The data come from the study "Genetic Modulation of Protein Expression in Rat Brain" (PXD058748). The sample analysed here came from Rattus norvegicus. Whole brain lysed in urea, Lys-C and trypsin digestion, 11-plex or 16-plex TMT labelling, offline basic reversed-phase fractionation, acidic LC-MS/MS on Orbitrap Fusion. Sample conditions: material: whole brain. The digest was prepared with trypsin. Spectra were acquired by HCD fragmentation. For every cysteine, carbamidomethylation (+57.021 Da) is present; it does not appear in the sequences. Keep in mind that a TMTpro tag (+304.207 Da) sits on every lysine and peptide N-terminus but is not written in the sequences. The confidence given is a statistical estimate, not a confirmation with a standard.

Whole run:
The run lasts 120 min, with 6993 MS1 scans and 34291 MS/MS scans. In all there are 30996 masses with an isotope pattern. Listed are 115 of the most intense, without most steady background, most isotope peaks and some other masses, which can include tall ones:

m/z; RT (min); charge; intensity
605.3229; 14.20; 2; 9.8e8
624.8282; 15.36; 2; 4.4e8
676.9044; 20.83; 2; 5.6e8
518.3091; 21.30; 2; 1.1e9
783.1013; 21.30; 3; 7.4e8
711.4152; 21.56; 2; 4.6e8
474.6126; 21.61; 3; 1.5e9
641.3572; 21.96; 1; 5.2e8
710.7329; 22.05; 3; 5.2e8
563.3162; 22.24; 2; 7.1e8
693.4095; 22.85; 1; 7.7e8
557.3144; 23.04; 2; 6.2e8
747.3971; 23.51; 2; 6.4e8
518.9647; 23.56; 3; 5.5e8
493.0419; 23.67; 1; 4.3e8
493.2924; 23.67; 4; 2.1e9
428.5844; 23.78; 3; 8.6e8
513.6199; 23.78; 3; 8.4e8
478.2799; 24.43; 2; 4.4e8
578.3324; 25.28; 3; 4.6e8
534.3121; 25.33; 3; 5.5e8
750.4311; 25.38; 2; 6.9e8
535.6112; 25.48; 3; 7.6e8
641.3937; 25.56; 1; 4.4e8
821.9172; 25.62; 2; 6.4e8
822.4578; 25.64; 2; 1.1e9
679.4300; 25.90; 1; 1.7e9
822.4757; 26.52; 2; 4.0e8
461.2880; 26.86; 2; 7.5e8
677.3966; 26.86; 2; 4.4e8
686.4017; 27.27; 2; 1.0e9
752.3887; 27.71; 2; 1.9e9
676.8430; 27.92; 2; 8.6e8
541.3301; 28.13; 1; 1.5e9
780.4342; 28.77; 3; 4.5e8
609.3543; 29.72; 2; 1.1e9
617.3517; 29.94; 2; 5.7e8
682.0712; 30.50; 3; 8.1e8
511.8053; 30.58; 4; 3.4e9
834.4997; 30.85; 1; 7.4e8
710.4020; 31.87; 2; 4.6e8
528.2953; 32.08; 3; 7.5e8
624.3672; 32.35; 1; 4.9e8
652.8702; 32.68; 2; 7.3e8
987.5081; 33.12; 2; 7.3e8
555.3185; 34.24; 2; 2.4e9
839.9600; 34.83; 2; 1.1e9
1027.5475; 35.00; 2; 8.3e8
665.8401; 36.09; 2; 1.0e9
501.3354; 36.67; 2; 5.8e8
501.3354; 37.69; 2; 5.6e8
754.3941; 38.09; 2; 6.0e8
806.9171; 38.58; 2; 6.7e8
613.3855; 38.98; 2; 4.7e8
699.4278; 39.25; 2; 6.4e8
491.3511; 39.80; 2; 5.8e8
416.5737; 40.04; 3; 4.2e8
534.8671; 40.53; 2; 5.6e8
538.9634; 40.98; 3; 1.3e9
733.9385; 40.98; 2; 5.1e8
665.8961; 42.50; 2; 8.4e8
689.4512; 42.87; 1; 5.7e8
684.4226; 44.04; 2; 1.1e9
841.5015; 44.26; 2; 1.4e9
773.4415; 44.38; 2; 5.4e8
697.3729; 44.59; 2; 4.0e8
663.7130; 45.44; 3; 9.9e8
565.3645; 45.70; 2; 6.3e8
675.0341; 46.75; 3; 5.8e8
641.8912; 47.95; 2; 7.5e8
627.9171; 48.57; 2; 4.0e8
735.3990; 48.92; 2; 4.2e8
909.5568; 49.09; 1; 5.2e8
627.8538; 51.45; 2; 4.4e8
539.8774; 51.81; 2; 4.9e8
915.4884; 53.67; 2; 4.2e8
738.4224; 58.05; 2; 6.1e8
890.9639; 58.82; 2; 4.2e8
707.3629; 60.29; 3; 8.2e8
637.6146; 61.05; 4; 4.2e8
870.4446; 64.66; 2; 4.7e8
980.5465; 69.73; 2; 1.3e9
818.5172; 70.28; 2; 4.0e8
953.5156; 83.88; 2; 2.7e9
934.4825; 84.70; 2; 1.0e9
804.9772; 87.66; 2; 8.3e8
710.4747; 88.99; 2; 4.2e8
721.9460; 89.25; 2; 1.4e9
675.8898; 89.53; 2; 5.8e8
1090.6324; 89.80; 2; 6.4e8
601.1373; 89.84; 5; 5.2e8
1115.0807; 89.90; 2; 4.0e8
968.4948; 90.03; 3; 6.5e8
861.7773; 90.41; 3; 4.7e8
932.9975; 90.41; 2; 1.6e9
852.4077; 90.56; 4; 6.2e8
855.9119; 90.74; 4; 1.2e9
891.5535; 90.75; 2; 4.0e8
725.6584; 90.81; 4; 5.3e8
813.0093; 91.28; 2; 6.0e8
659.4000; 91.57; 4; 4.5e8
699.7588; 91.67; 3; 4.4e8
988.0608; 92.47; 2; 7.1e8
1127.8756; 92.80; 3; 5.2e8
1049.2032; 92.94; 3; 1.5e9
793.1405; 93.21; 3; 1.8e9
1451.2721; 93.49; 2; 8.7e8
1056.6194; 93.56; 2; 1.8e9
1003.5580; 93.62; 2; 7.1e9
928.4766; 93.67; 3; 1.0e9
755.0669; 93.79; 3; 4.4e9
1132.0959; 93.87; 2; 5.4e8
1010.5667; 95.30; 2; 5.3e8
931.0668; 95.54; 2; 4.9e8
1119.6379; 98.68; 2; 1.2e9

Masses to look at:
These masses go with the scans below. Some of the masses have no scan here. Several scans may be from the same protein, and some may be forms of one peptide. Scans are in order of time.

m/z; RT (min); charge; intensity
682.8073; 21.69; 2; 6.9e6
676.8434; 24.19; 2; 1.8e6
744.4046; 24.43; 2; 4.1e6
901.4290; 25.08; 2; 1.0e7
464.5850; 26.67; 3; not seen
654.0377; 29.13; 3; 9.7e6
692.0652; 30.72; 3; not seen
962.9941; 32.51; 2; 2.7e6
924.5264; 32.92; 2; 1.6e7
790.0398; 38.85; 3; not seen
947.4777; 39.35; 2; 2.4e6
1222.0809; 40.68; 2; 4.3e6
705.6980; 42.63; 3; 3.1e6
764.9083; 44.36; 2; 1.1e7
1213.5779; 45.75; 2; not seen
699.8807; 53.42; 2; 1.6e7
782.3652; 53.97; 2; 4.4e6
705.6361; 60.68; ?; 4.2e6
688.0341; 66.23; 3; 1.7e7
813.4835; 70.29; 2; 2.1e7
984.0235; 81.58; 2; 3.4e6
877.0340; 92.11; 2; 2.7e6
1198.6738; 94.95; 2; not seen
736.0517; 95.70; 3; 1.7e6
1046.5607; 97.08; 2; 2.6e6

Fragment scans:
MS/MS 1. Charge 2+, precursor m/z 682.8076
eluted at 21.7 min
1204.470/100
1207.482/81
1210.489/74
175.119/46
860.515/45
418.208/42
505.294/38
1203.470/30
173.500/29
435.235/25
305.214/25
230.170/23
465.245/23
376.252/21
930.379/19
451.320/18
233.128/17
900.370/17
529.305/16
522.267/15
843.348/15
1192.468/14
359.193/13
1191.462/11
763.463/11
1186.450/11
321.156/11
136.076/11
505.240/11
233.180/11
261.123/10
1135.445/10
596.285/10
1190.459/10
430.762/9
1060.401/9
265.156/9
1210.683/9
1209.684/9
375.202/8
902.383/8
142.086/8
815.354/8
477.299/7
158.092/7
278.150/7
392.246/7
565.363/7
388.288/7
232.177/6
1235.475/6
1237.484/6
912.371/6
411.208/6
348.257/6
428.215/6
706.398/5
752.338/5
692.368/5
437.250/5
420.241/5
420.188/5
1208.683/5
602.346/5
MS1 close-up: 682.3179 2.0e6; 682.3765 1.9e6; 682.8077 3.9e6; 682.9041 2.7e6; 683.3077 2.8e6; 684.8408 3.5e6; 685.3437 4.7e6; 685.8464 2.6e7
Top candidate: CMSCSPYR (confidence 98%)
Ions assigned:
175.119  y1
418.208  y3-NH3
435.235  y3
305.214  cleaved tag
465.245  b1
930.379  b5
900.370  y7
522.267  y4
843.348  b4
321.156  y2-NH3
136.076  immonium Y
505.240  y4-NH3
596.285  b2
902.383  a5
815.354  a4
158.092  y1-NH3
912.371  b5-H2O
437.250  a1

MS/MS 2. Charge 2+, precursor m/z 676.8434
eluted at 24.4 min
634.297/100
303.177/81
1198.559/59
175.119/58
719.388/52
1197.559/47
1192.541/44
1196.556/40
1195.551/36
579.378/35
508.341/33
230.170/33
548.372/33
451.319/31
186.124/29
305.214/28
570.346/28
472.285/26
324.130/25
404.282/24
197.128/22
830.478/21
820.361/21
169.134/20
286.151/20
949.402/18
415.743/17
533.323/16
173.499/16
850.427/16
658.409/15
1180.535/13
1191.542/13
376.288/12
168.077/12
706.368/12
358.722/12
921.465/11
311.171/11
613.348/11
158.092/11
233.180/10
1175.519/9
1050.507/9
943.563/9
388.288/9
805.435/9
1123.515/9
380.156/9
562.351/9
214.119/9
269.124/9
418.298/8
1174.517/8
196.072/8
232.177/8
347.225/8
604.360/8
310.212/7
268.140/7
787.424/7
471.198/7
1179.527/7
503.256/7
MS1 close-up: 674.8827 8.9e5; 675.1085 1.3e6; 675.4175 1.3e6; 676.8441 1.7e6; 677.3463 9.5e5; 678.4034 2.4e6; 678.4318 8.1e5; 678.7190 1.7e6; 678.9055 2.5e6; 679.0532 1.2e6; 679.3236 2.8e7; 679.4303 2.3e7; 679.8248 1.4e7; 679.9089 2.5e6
Top candidate: VEADMAEQR (confidence 99%)
Ions assigned:
634.297  y5
303.177  y2
175.119  y1
719.388  b4
305.214  cleaved tag
404.282  b1
820.361  y7
286.151  y2-NH3
949.402  y8
533.323  b2
850.427  b5
376.288  a1
921.465  b6
158.092  y1-NH3
1050.507  b7
604.360  b3
503.256  y4

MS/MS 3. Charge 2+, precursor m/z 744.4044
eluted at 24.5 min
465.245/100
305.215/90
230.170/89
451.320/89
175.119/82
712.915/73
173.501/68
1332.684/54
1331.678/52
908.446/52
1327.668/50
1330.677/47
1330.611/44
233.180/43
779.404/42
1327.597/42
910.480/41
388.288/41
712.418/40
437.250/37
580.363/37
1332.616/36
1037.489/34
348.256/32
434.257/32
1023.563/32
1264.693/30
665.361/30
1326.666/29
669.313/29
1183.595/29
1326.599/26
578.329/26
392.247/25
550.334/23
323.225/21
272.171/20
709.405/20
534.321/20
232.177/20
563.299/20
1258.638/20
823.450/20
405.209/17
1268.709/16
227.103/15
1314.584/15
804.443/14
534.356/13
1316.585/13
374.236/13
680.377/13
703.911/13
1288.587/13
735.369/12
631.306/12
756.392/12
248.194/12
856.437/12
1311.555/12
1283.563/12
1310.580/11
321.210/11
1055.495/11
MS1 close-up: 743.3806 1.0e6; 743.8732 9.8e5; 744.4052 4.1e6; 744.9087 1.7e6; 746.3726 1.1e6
Top candidate: CLSNEEK (confidence 99%)
Ions assigned:
465.245  b1
305.215  cleaved tag
451.320  y1
908.446  b5
779.404  b4
910.480  y5
437.250  a1
580.363  y2
1037.489  b6
1023.563  y6
665.361  b3
578.329  b2
550.334  a2
709.405  y3
823.450  y4

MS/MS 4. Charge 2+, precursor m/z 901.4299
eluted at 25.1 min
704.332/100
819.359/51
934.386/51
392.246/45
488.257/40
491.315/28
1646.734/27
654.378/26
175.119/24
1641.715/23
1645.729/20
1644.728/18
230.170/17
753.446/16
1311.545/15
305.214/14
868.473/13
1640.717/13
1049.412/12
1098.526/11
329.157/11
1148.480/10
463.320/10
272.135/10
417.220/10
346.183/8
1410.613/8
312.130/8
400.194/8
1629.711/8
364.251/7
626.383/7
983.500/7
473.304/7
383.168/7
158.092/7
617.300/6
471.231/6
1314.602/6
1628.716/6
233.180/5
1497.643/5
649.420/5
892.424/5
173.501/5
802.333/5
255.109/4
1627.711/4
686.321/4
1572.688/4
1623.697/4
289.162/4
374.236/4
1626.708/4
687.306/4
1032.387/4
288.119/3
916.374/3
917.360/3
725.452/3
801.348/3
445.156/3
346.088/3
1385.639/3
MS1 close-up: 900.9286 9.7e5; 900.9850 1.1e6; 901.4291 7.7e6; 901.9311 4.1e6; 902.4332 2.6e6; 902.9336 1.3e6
Top candidate: SVYVDDDSEAAGNR (confidence 99%)
Ions assigned:
704.332  y7
819.359  y8
934.386  y9
392.246  b1
488.257  y5
491.315  b2
654.378  b3
175.119  y1
753.446  b4
1311.545  y12
305.214  cleaved tag
868.473  b5
1049.412  y10
1098.526  b7
329.157  y3-NH3
1148.480  y11
463.320  a2
272.135  y2-NH3
417.220  y4
346.183  y3
1410.613  y13
400.194  y4-NH3
364.251  a1
626.383  a3
983.500  b6
473.304  b2-H2O
158.092  y1-NH3
617.300  y6
471.231  y5-NH3
1314.602  b9
892.424  p-H2O++
802.333  y8-NH3
686.321  y7-H2O
289.162  y2
687.306  y7-NH3
1032.387  y10-NH3
288.119  int. SEA
916.374  y9-H2O
917.360  y9-NH3
725.452  a4
801.348  y8-H2O
445.156  int. VDDD
346.088  int. DDD
1385.639  b10

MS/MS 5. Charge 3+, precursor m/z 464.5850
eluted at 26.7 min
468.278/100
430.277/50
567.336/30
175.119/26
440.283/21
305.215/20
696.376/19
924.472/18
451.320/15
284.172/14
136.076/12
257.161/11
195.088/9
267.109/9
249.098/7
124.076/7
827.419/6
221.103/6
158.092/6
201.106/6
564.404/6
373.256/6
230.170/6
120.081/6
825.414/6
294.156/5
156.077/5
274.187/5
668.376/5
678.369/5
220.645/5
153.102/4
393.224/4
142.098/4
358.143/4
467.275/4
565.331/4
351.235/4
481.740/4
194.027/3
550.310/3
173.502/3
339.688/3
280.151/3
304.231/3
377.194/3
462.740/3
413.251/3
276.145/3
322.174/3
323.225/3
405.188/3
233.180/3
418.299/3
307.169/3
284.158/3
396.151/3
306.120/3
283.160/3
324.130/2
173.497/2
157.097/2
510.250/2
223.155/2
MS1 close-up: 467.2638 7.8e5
Top candidate: YPMEHGVVR (confidence 99%)
Ions assigned:
468.278  b1
430.277  y4
567.336  y5
175.119  y1
440.283  a1
305.215  cleaved tag
696.376  b3
924.472  y8
284.172  y5++
136.076  immonium Y
257.161  y2-NH3
195.088  int. HG
267.109  int. EH
249.098  int. EH-H2O
827.419  y7
158.092  y1-NH3
373.256  y3
825.414  b4
294.156  int. HGV
274.187  y2
668.376  a3
393.224  int. HGVV
358.143  int. PME
565.331  b2
481.740  b5++
550.310  y5-NH3
339.688  y6-H2O++
462.740  y8++
413.251  y4-NH3
306.120  int. EHG-H2O
324.130  int. EHG
157.097  int. GV
510.250  b6++

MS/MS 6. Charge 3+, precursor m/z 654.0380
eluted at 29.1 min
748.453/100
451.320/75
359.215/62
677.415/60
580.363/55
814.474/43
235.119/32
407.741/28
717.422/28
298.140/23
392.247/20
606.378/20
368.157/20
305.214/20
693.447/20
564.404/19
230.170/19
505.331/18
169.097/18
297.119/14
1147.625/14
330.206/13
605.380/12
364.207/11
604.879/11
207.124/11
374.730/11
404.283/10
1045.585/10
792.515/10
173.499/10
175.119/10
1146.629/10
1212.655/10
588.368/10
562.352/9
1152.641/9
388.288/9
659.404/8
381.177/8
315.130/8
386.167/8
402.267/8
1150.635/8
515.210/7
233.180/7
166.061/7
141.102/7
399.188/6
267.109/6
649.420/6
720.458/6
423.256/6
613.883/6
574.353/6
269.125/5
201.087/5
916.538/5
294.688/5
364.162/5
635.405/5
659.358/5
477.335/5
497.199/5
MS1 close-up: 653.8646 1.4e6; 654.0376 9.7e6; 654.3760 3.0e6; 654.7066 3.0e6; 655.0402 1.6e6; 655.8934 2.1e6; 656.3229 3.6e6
Top candidate: SITAAPAETPHEK (confidence 99%)
Ions assigned:
748.453  b5
451.320  y1
359.215  y3++
677.415  b4
580.363  y2
814.474  y4
235.119  int. PH
407.741  y4++
717.422  y3
298.140  int. PAE
392.247  b1
606.378  b3
305.214  cleaved tag
505.331  b2
169.097  int. AP
1147.625  b9 isotope
207.124  int. PH-CO
1045.585  b8
1146.629  b9
1212.655  y8
588.368  b3-H2O
562.352  y2-H2O
659.404  b4-H2O
141.102  int. AP-CO
399.188  int. PAET
267.109  int. HE
649.420  a4
720.458  a5
201.087  int. AE
916.538  b7
364.162  int. PHE
477.335  a2

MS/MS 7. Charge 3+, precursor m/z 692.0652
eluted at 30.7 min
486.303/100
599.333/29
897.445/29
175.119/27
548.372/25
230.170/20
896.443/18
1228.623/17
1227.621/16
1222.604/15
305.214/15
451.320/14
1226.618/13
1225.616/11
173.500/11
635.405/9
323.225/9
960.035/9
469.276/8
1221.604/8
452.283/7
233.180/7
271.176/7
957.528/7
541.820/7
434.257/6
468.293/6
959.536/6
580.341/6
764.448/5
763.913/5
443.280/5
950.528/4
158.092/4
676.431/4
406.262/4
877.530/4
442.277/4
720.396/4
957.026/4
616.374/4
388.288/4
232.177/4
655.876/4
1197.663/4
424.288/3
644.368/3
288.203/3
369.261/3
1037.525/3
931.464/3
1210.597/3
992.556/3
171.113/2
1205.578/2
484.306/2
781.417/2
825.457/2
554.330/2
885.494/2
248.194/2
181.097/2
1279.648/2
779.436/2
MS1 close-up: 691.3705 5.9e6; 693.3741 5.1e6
Top candidate: KETDDIESPK (confidence 99%)
Ions assigned:
599.333  b5++
548.372  y2
305.214  cleaved tag
451.320  y1
635.405  y3
541.820  b4++
764.448  y4
763.913  b8++
877.530  y5
720.396  b7++
655.876  b6++
1197.663  b5
369.261  b1++
992.556  y6
484.306  b3++

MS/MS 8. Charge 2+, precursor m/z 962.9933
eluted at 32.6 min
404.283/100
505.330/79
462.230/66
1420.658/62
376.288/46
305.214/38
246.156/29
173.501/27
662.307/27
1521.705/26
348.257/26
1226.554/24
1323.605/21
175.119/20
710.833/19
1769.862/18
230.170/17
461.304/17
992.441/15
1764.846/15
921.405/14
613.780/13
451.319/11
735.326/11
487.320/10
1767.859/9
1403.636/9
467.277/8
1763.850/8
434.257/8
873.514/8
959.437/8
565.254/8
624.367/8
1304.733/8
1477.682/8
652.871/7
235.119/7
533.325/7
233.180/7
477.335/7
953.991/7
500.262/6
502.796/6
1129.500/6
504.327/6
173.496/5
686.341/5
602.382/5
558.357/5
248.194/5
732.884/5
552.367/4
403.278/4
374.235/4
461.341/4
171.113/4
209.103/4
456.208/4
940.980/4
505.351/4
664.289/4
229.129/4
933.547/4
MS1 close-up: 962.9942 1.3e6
Top candidate: VTPPPHAWASDSEAR (confidence 99%)
Ions assigned:
404.283  b1
505.330  b2
462.230  y4
1420.658  y13
376.288  a1
305.214  cleaved tag
246.156  y2
662.307  y12++
1521.705  y14
1226.554  y11
1323.605  y12
175.119  y1
710.833  y13++
992.441  y9
921.405  y8
613.780  y11++
735.326  y7
487.320  b2-H2O
1403.636  y13-NH3
565.254  y10++
235.119  int. PH
477.335  a2
953.991  p-H2O++
500.262  int. PPPHA
502.796  b7++
1129.500  y10
686.341  int. PPPHAW
602.382  b3
209.103  int. HA
664.289  y6
229.129  y2-NH3
933.547  b6

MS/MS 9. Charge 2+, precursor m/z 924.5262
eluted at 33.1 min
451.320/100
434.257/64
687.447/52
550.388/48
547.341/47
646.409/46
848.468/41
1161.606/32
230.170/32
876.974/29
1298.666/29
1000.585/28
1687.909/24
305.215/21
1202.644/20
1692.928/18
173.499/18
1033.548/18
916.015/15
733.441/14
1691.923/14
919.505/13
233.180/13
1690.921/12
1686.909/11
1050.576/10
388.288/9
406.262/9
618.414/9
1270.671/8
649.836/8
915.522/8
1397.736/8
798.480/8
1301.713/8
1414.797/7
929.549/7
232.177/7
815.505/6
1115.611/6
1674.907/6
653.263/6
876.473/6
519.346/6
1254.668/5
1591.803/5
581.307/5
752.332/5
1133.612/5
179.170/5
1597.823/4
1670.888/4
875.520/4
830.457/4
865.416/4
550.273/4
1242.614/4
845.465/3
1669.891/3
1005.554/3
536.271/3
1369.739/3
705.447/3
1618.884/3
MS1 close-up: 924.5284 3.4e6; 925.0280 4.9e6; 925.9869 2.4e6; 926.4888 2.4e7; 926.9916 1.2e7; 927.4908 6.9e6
Top candidate: ELVSDANQHVK (confidence 99%)
Ions assigned:
451.320  y1
434.257  b1
687.447  y3
550.388  y2
547.341  b2
646.409  b3
848.468  b5
1161.606  b8
1298.666  b9
1000.585  y6
305.215  cleaved tag
1202.644  y8
1033.548  b7
916.015  p-NH3++
733.441  b4
919.505  b6
406.262  a1
618.414  a3
1270.671  a9
649.836  b9++
915.522  p-H2O++
1397.736  b10
798.480  y4-NH3
1301.713  y9
1414.797  y10
929.549  y5
815.505  y4
1115.611  y7
519.346  a2
1133.612  a8
830.457  b5-H2O
1005.554  a7
1369.739  a10
705.447  a4

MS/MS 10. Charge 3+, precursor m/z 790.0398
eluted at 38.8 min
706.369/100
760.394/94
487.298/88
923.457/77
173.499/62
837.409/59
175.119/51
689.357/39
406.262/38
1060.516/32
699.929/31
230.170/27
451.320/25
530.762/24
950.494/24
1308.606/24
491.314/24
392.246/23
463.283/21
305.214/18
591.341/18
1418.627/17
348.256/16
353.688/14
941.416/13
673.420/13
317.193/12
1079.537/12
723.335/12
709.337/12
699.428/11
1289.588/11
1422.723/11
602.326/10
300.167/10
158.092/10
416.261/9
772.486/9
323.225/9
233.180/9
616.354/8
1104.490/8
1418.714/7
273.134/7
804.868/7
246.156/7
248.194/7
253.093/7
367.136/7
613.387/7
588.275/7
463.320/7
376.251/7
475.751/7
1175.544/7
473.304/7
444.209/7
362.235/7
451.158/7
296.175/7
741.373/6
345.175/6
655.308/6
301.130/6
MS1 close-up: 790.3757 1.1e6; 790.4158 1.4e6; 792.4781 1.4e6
Top candidate: TGQDMIENDHYASDAVAAR (confidence 99%)
Ions assigned:
706.369  b4
760.394  y8
487.298  y5
923.457  y9
837.409  b5
175.119  y1
689.357  y7
406.262  b1
1060.516  y10
530.762  y10++
950.494  b6
1308.606  b9
463.283  b2
305.214  cleaved tag
591.341  b3
1418.627  y13
941.416  b14++
317.193  y3
1079.537  b7
723.335  b10++
1289.588  y12
602.326  y6
300.167  y3-NH3
158.092  y1-NH3
416.261  y4
273.134  int. HY-CO
804.868  b11++
246.156  y2
253.093  int. DH
367.136  int. NDH
588.275  y11++
1175.544  y11
301.130  int. HY

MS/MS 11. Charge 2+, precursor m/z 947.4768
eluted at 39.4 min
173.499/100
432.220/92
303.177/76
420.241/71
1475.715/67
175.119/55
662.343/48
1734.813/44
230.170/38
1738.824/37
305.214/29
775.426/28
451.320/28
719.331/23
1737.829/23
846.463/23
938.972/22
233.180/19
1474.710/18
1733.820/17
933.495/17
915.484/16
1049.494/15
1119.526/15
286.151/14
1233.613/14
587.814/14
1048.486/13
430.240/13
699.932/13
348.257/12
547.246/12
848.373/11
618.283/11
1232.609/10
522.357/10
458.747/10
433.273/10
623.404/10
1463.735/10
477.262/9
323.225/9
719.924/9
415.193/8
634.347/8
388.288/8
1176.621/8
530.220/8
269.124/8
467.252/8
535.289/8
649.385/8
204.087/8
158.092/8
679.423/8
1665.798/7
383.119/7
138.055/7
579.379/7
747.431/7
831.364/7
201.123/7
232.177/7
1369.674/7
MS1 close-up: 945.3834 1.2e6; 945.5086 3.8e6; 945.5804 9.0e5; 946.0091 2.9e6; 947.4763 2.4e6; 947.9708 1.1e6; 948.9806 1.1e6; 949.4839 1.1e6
Top candidate: DGGQLASIETADEQR (confidence 99%)
Ions assigned:
432.220  y3
303.177  y2
420.241  b1
175.119  y1
662.343  b4
305.214  cleaved tag
775.426  b5
719.331  y6
846.463  b6
1474.710  y14
933.495  b7
915.484  b7-H2O
1049.494  y9 isotope
1119.526  y10
286.151  y2-NH3
1233.613  y11 isotope
1048.486  y9
547.246  y4
848.373  y7
618.283  y5
1232.609  y11
477.262  b2
415.193  y3-NH3
634.347  a4
530.220  y4-NH3
158.092  y1-NH3
747.431  a5
201.123  int. SI

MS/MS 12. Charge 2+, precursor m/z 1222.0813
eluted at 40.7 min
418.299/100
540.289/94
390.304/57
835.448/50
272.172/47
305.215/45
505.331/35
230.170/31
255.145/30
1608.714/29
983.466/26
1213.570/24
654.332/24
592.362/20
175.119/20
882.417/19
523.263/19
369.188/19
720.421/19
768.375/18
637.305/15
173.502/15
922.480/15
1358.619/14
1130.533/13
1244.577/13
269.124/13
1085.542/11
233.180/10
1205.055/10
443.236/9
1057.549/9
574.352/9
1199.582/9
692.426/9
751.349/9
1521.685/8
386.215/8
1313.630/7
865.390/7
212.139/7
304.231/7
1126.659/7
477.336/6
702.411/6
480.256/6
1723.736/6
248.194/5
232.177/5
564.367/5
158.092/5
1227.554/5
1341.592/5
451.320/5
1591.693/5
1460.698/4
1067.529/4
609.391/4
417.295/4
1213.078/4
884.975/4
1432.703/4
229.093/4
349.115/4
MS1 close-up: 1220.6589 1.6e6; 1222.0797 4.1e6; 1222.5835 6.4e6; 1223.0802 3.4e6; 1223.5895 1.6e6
Top candidate: LSSQDSYNNFTNNNPGNPR (confidence 99%)
Ions assigned:
418.299  b1
540.289  y5
390.304  a1
835.448  b5
272.172  y2
305.215  cleaved tag
505.331  b2
255.145  y2-NH3
1608.714  y14
983.466  y9
1213.570  p-NH3++
654.332  y6
592.362  b3
175.119  y1
882.417  y8
523.263  y5-NH3
369.188  y3-NH3
720.421  b4
768.375  y7
637.305  y6-NH3
922.480  b6
1358.619  y12
1130.533  y10
1244.577  y11
269.124  int. NPG
1085.542  b7
443.236  y4
1057.549  a7
574.352  b3-H2O
1199.582  b8
692.426  a4
751.349  y7-NH3
1521.685  y13
386.215  y3
1313.630  b9
865.390  y8-NH3
477.336  a2
702.411  b4-H2O
1723.736  y15
564.367  a3
158.092  y1-NH3
1227.554  y11-NH3
1341.592  y12-NH3
1591.693  y14-NH3
1460.698  b10
1067.529  b7-H2O
1213.078  p-H2O++
1432.703  a10
229.093  int. NN

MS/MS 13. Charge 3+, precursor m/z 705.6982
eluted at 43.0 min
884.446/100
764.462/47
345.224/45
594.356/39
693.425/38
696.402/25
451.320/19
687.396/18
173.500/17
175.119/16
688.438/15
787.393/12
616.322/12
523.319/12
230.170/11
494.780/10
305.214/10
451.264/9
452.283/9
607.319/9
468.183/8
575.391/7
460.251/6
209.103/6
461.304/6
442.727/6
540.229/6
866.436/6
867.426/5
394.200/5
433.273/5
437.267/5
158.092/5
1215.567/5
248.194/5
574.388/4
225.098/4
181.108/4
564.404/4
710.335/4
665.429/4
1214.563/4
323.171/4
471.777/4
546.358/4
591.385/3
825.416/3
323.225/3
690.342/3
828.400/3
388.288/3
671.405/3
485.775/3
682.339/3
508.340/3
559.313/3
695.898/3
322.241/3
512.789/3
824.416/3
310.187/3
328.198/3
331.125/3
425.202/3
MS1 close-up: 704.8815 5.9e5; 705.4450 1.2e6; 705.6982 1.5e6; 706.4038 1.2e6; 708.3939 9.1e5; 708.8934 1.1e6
Top candidate: FAAVAHSQDPPTEDGLR (confidence 99%)
Ions assigned:
884.446  y8
764.462  b5
345.224  y3
594.356  b3
693.425  b4
175.119  y1
787.393  y7
616.322  b9++
523.319  b2
494.780  b7++
305.214  cleaved tag
451.264  b6++
452.283  b1
607.319  b9-H2O++
468.183  int. HSQD
460.251  y4
209.103  int. AH
442.727  y8++
540.229  int. PPTED
866.436  y8-H2O
867.426  y8-NH3
394.200  y7++
158.092  y1-NH3
1215.567  y11 isotope
225.098  int. HS
181.108  int. AH-CO
665.429  a4
1214.563  y11
690.342  y6
485.775  b7-H2O++
328.198  y3-NH3
331.125  int. SQD
425.202  int. PPTE

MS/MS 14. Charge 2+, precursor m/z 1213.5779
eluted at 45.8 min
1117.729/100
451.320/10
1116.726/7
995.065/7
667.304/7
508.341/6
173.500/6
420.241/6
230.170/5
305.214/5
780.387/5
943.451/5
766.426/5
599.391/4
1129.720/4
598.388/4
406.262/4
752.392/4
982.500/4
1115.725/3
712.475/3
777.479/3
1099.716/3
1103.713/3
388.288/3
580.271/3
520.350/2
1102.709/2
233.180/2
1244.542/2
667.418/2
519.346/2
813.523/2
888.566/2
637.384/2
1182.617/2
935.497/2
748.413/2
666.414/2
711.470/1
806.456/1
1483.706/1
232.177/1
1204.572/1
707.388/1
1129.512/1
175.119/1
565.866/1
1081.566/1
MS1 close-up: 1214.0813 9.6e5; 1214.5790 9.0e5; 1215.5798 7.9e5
Top candidate: DCSIYGEDTVTDEEGK (confidence 99%)
Ions assigned:
451.320  y1
667.304  b3
508.341  y2
420.241  b1
305.214  cleaved tag
780.387  b4
943.451  b5
766.426  y4
752.392  a4
982.500  y6
580.271  b2
1244.542  b8
637.384  y3
1182.617  y8
748.413  y4-H2O
1483.706  y11
1204.572  p-H2O++
1129.512  b7
1081.566  y7

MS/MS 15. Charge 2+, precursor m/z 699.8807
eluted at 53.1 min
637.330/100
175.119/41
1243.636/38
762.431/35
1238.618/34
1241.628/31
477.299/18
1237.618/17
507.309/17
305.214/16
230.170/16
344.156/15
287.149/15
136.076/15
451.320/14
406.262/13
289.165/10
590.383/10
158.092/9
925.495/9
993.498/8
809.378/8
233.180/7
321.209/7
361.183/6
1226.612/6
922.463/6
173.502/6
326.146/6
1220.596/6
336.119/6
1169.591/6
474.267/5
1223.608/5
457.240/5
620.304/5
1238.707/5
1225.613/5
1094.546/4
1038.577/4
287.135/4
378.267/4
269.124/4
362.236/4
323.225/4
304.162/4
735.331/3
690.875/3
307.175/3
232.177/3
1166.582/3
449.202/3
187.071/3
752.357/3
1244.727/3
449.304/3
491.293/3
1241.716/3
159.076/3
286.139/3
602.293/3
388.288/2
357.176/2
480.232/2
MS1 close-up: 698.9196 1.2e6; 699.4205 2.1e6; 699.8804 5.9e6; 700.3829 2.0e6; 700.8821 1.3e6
Top candidate: TAIGDYLGER (confidence 99%)
Ions assigned:
637.330  y5
175.119  y1
762.431  b5
477.299  b2
305.214  cleaved tag
344.156  y3-NH3
136.076  immonium Y
406.262  b1
590.383  b3
158.092  y1-NH3
925.495  b6
993.498  y9
809.378  y7
361.183  y3
922.463  y8
336.119  int. GDY
474.267  y4
457.240  y4-NH3
620.304  y5-NH3
1038.577  b7
287.135  y2-NH3
378.267  a1
304.162  y2
735.331  y6-NH3
690.875  p-H2O++
449.202  int. IGDY
187.071  int. GE
752.357  y6
449.304  a2
159.076  int. GE-CO
286.139  int. IGD
357.176  int. AIGD

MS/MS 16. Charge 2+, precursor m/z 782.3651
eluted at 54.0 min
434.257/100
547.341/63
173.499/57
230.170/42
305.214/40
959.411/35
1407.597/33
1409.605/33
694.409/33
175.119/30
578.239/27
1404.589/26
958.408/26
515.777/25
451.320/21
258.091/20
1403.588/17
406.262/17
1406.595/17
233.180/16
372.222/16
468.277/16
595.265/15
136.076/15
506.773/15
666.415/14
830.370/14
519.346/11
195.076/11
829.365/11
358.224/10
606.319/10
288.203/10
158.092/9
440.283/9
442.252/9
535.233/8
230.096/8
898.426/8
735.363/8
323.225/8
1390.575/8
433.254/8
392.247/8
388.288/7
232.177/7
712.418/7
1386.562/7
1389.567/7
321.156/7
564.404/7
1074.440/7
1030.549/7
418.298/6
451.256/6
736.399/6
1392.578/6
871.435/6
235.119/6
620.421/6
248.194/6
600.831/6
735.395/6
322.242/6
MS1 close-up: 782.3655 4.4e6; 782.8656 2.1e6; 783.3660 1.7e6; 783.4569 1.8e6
Top candidate: WDEYAPCYR (confidence 99%)
Ions assigned:
305.214  cleaved tag
175.119  y1
578.239  y4-NH3
958.408  y7
595.265  y4
136.076  immonium Y
829.365  y6
606.319  b2
158.092  y1-NH3
898.426  b4
735.363  b3
321.156  y2-NH3

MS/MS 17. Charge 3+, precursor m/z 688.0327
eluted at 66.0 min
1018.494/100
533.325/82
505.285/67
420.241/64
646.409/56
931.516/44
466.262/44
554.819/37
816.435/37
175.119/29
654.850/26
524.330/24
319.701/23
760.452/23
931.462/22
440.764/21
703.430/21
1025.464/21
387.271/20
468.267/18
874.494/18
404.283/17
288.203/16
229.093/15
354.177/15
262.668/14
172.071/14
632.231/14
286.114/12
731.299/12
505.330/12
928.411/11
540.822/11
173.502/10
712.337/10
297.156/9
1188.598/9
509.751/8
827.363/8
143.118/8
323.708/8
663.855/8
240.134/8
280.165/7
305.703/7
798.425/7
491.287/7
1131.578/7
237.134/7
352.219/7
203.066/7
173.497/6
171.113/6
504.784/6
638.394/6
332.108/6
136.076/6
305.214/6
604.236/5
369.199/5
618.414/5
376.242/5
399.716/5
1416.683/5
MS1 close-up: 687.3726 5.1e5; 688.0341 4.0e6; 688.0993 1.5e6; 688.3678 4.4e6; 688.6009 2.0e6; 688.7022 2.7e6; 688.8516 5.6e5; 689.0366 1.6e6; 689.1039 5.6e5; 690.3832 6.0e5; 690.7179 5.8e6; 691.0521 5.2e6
Top candidate: DILGGNGISDEYHVIR (confidence 99%)
Ions assigned:
1018.494  y8
533.325  b2
420.241  b1
646.409  b3
931.516  b7
816.435  y6
175.119  y1
524.330  y4
760.452  b5
931.462  y7
703.430  b4
387.271  y3
874.494  b6
288.203  y2
229.093  int. GGN
262.668  y4++
172.071  int. GN
286.114  int. GGNG
505.330  a2
1188.598  y10
509.751  y8++
143.118  int. LG-CO
798.425  y6-H2O
1131.578  y9
237.134  int. HV
203.066  int. SD
171.113  int. LG
332.108  int. SDE
136.076  immonium Y
305.214  cleaved tag
618.414  a3
399.716  y6-H2O++
1416.683  y13

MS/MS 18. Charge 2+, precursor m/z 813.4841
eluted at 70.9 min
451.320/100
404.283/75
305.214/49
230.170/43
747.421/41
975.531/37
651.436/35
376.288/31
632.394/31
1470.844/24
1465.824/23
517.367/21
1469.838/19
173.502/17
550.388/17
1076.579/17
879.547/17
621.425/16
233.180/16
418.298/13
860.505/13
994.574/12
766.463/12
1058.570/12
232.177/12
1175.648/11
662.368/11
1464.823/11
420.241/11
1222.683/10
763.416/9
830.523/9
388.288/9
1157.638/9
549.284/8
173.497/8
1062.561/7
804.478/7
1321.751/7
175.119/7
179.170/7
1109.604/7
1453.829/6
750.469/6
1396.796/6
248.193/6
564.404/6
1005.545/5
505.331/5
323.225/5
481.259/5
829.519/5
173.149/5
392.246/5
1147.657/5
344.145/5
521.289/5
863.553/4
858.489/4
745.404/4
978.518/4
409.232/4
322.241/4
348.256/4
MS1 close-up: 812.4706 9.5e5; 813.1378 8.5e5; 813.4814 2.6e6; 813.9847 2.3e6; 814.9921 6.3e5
Top candidate: VIDDLDTVK (confidence 99%)
Ions assigned:
451.320  y1
404.283  b1
305.214  cleaved tag
747.421  b4
975.531  b6
651.436  y3
376.288  a1
632.394  b3
517.367  b2
550.388  y2
1076.579  b7
879.547  y5
860.505  b5
994.574  y6
766.463  y4
1058.570  b7-H2O
1175.648  b8
1222.683  y8
1157.638  b8-H2O
804.478  p-H2O++
1109.604  y7
1147.657  a8
344.145  int. IDD

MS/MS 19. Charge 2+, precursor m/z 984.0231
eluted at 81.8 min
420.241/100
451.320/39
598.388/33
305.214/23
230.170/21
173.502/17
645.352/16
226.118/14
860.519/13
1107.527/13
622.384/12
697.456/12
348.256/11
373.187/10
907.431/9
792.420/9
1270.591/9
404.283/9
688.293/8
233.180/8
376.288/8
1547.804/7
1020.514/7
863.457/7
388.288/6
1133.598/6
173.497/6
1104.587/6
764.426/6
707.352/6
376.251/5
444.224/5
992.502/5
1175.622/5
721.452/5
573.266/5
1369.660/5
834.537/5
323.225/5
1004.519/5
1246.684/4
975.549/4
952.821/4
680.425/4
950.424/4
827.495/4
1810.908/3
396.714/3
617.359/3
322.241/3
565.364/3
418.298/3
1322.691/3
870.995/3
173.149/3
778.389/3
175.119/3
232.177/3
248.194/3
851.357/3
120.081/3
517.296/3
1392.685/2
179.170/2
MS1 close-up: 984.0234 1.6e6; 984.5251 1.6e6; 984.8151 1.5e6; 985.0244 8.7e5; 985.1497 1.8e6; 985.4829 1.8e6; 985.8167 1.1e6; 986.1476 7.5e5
Top candidate: DPQFAEDYVFK (confidence 99%)
Ions assigned:
420.241  b1
451.320  y1
598.388  y2
305.214  cleaved tag
645.352  b3
226.118  int. PQ
860.519  y4
1107.527  b7
697.456  y3
373.187  int. PQF
792.420  b4
1270.591  b8
688.293  int. PQFAED
1547.804  y10
863.457  b5
1104.587  y6
764.426  a4
444.224  int. PQFA
992.502  b6
1175.622  y7
573.266  int. PQFAE
1369.660  b9
975.549  y5
680.425  y3-NH3
617.359  a3
1322.691  y8
120.081  immonium F
517.296  b2

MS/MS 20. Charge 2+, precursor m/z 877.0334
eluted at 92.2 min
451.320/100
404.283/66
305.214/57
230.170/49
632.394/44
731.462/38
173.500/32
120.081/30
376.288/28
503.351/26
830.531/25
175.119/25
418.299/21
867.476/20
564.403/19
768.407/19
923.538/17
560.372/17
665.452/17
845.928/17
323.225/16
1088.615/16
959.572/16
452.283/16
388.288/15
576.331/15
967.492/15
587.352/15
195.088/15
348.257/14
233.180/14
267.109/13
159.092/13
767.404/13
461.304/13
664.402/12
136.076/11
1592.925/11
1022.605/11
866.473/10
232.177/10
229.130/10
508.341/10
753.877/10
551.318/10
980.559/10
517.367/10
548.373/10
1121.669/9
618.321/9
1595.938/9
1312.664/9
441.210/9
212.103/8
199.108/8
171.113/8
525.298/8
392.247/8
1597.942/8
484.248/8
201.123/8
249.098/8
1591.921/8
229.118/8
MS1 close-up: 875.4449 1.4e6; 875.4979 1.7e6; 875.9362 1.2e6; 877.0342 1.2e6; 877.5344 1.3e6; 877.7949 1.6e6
Top candidate: VVEVVEETIK (confidence 99%)
Ions assigned:
451.320  y1
404.283  b1
305.214  cleaved tag
632.394  b3
731.462  b4
376.288  a1
503.351  b2
830.531  b5
564.403  y2
923.538  y5
665.452  y3
1088.615  b7
959.572  b6
1022.605  y6
1121.669  y7

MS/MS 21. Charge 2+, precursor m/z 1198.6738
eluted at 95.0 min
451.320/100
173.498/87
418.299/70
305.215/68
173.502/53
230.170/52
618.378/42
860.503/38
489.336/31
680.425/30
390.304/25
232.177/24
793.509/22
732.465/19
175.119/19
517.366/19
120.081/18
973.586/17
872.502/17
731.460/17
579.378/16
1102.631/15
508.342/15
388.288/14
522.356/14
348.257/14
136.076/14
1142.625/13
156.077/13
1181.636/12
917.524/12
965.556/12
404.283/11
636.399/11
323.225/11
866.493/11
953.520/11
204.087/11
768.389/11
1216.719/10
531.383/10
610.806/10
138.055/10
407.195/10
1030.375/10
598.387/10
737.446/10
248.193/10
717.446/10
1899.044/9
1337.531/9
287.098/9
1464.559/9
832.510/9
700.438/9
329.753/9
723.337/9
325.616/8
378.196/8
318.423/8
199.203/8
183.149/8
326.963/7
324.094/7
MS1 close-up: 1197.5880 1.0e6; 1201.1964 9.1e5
Top candidate: LAELELELSEGDITQK (confidence 99%)
Ions assigned:
451.320  y1
418.299  b1
305.215  cleaved tag
618.378  b3
860.503  b5
489.336  b2
680.425  y3
390.304  a1
793.509  y4
973.586  b6
731.460  b4
579.378  y2
1102.631  b7
1181.636  y8
965.556  y6
832.510  a5

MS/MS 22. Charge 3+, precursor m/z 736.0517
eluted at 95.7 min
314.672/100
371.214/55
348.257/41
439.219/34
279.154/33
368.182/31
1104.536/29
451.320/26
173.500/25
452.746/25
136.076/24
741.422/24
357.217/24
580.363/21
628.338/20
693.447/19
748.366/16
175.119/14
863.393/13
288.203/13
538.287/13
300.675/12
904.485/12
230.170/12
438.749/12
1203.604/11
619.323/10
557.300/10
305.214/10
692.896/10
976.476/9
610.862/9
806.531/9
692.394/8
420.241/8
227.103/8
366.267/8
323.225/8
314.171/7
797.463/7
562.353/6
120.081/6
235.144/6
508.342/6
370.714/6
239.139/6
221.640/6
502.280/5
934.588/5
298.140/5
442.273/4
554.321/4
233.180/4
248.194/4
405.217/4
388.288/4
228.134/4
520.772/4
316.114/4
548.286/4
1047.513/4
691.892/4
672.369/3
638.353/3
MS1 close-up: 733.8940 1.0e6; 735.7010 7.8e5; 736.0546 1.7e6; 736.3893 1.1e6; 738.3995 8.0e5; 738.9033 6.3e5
Top candidate: HDALYVVGALDEAMELR (confidence 99%)
Ions assigned:
314.672  b3++
371.214  b4++
279.154  b2++
1104.536  y10
452.746  b5++
136.076  immonium Y
741.422  b4
628.338  b3
748.366  y6
175.119  y1
863.393  y7
288.203  y2
904.485  b5
1203.604  y11
619.323  y5
557.300  b2
305.214  cleaved tag
976.476  y8
221.640  b1++
502.280  b6++
442.273  b1
228.134  int. VGA
316.114  int. DEA
548.286  y4
1047.513  y9

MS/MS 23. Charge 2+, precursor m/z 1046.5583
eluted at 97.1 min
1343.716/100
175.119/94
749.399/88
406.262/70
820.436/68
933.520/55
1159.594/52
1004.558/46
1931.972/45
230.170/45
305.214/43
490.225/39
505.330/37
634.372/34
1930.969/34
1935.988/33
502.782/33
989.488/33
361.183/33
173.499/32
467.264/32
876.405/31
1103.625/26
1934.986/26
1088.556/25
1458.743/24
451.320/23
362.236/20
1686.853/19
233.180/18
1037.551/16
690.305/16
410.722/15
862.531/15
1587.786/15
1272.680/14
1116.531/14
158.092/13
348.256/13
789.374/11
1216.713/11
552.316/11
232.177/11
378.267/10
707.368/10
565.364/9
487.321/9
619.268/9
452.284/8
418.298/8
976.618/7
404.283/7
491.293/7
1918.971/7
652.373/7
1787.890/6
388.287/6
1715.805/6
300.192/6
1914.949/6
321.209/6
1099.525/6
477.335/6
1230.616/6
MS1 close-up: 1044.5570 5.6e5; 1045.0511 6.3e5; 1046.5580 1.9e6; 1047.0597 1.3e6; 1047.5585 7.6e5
Top candidate: TVEDAIAVLSVAEEADR (confidence 99%)
Ions assigned:
1343.716  y13
175.119  y1
749.399  b4
406.262  b1
820.436  b5
933.520  b6
1159.594  y11
1004.558  b7
305.214  cleaved tag
490.225  y4
505.330  b2
634.372  b3
989.488  y9
361.183  y3
876.405  y8
1103.625  b8
1088.556  y10
1458.743  y14
1686.853  y16
1037.551  p-H2O++
690.305  y6
1587.786  y15
1272.680  y12
158.092  y1-NH3
789.374  y7
1216.713  b9
378.267  a1
487.321  b2-H2O
619.268  y5
300.192  int. VLS
477.335  a2

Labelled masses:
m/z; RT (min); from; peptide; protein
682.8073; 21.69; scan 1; CMSCSPYR; Ptprz1
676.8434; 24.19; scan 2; VEADMAEQR; Mrps5
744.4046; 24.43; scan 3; CLSNEEK; Ptprz1
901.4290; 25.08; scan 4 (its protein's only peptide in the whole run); SVYVDDDSEAAGNR; Adgrl1 (rests on one peptide)
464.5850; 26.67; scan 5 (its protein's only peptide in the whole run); YPMEHGVVR; Actr1b (rests on one peptide)
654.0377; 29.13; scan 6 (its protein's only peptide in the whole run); SITAAPAETPHEK; Smg1 (rests on one peptide)
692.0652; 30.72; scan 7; KETDDIESPK; Limch1
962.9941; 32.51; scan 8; VTPPPHAWASDSEAR; Ndufv3
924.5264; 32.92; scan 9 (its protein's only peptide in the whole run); ELVSDANQHVK; Ppp2r1a (rests on one peptide)
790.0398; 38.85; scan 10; TGQDMIENDHYASDAVAAR; Spta1
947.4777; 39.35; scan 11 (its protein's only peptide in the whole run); DGGQLASIETADEQR; Layn (rests on one peptide)
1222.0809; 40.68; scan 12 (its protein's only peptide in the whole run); LSSQDSYNNFTNNNPGNPR; Bcas3 (rests on one peptide)
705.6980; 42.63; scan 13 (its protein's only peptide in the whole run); FAAVAHSQDPPTEDGLR; Mfsd10 (rests on one peptide)
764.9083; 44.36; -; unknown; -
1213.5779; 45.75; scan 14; DCSIYGEDTVTDEEGK; Nomo1
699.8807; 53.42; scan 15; TAIGDYLGER; Cyth2 (or a close relative)
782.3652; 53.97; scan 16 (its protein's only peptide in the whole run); WDEYAPCYR; Ccsap (rests on one peptide)
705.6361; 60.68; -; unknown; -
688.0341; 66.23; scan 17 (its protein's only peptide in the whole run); DILGGNGISDEYHVIR; Gcdh (rests on one peptide)
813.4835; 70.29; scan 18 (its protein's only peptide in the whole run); VIDDLDTVK; Mib2 (rests on one peptide)
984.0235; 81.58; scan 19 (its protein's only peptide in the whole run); DPQFAEDYVFK; Xrn2 (rests on one peptide)
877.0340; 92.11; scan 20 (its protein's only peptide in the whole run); VVEVVEETIK; Cdkal1 (rests on one peptide)
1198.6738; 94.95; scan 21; LAELELELSEGDITQK; Dip2c
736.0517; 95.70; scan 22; HDALYVVGALDEAMELR; Dip2c
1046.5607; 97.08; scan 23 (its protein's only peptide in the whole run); TVEDAIAVLSVAEEADR; Ccdc124 (rests on one peptide)

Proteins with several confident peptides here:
- Scans 1 and 3: 2 peptides of Receptor-type tyrosine-protein phosphatase zeta (Ptprz1, Q62656). These scans cover residues 1448-1455 and 2159-2165 of its 2316 residues.
- Scans 21 and 22: 2 peptides of Disco-interacting protein 2 homolog C (Dip2c, D3ZZB0). These scans cover residues 19-34 and 1494-1510 of its 1616 residues.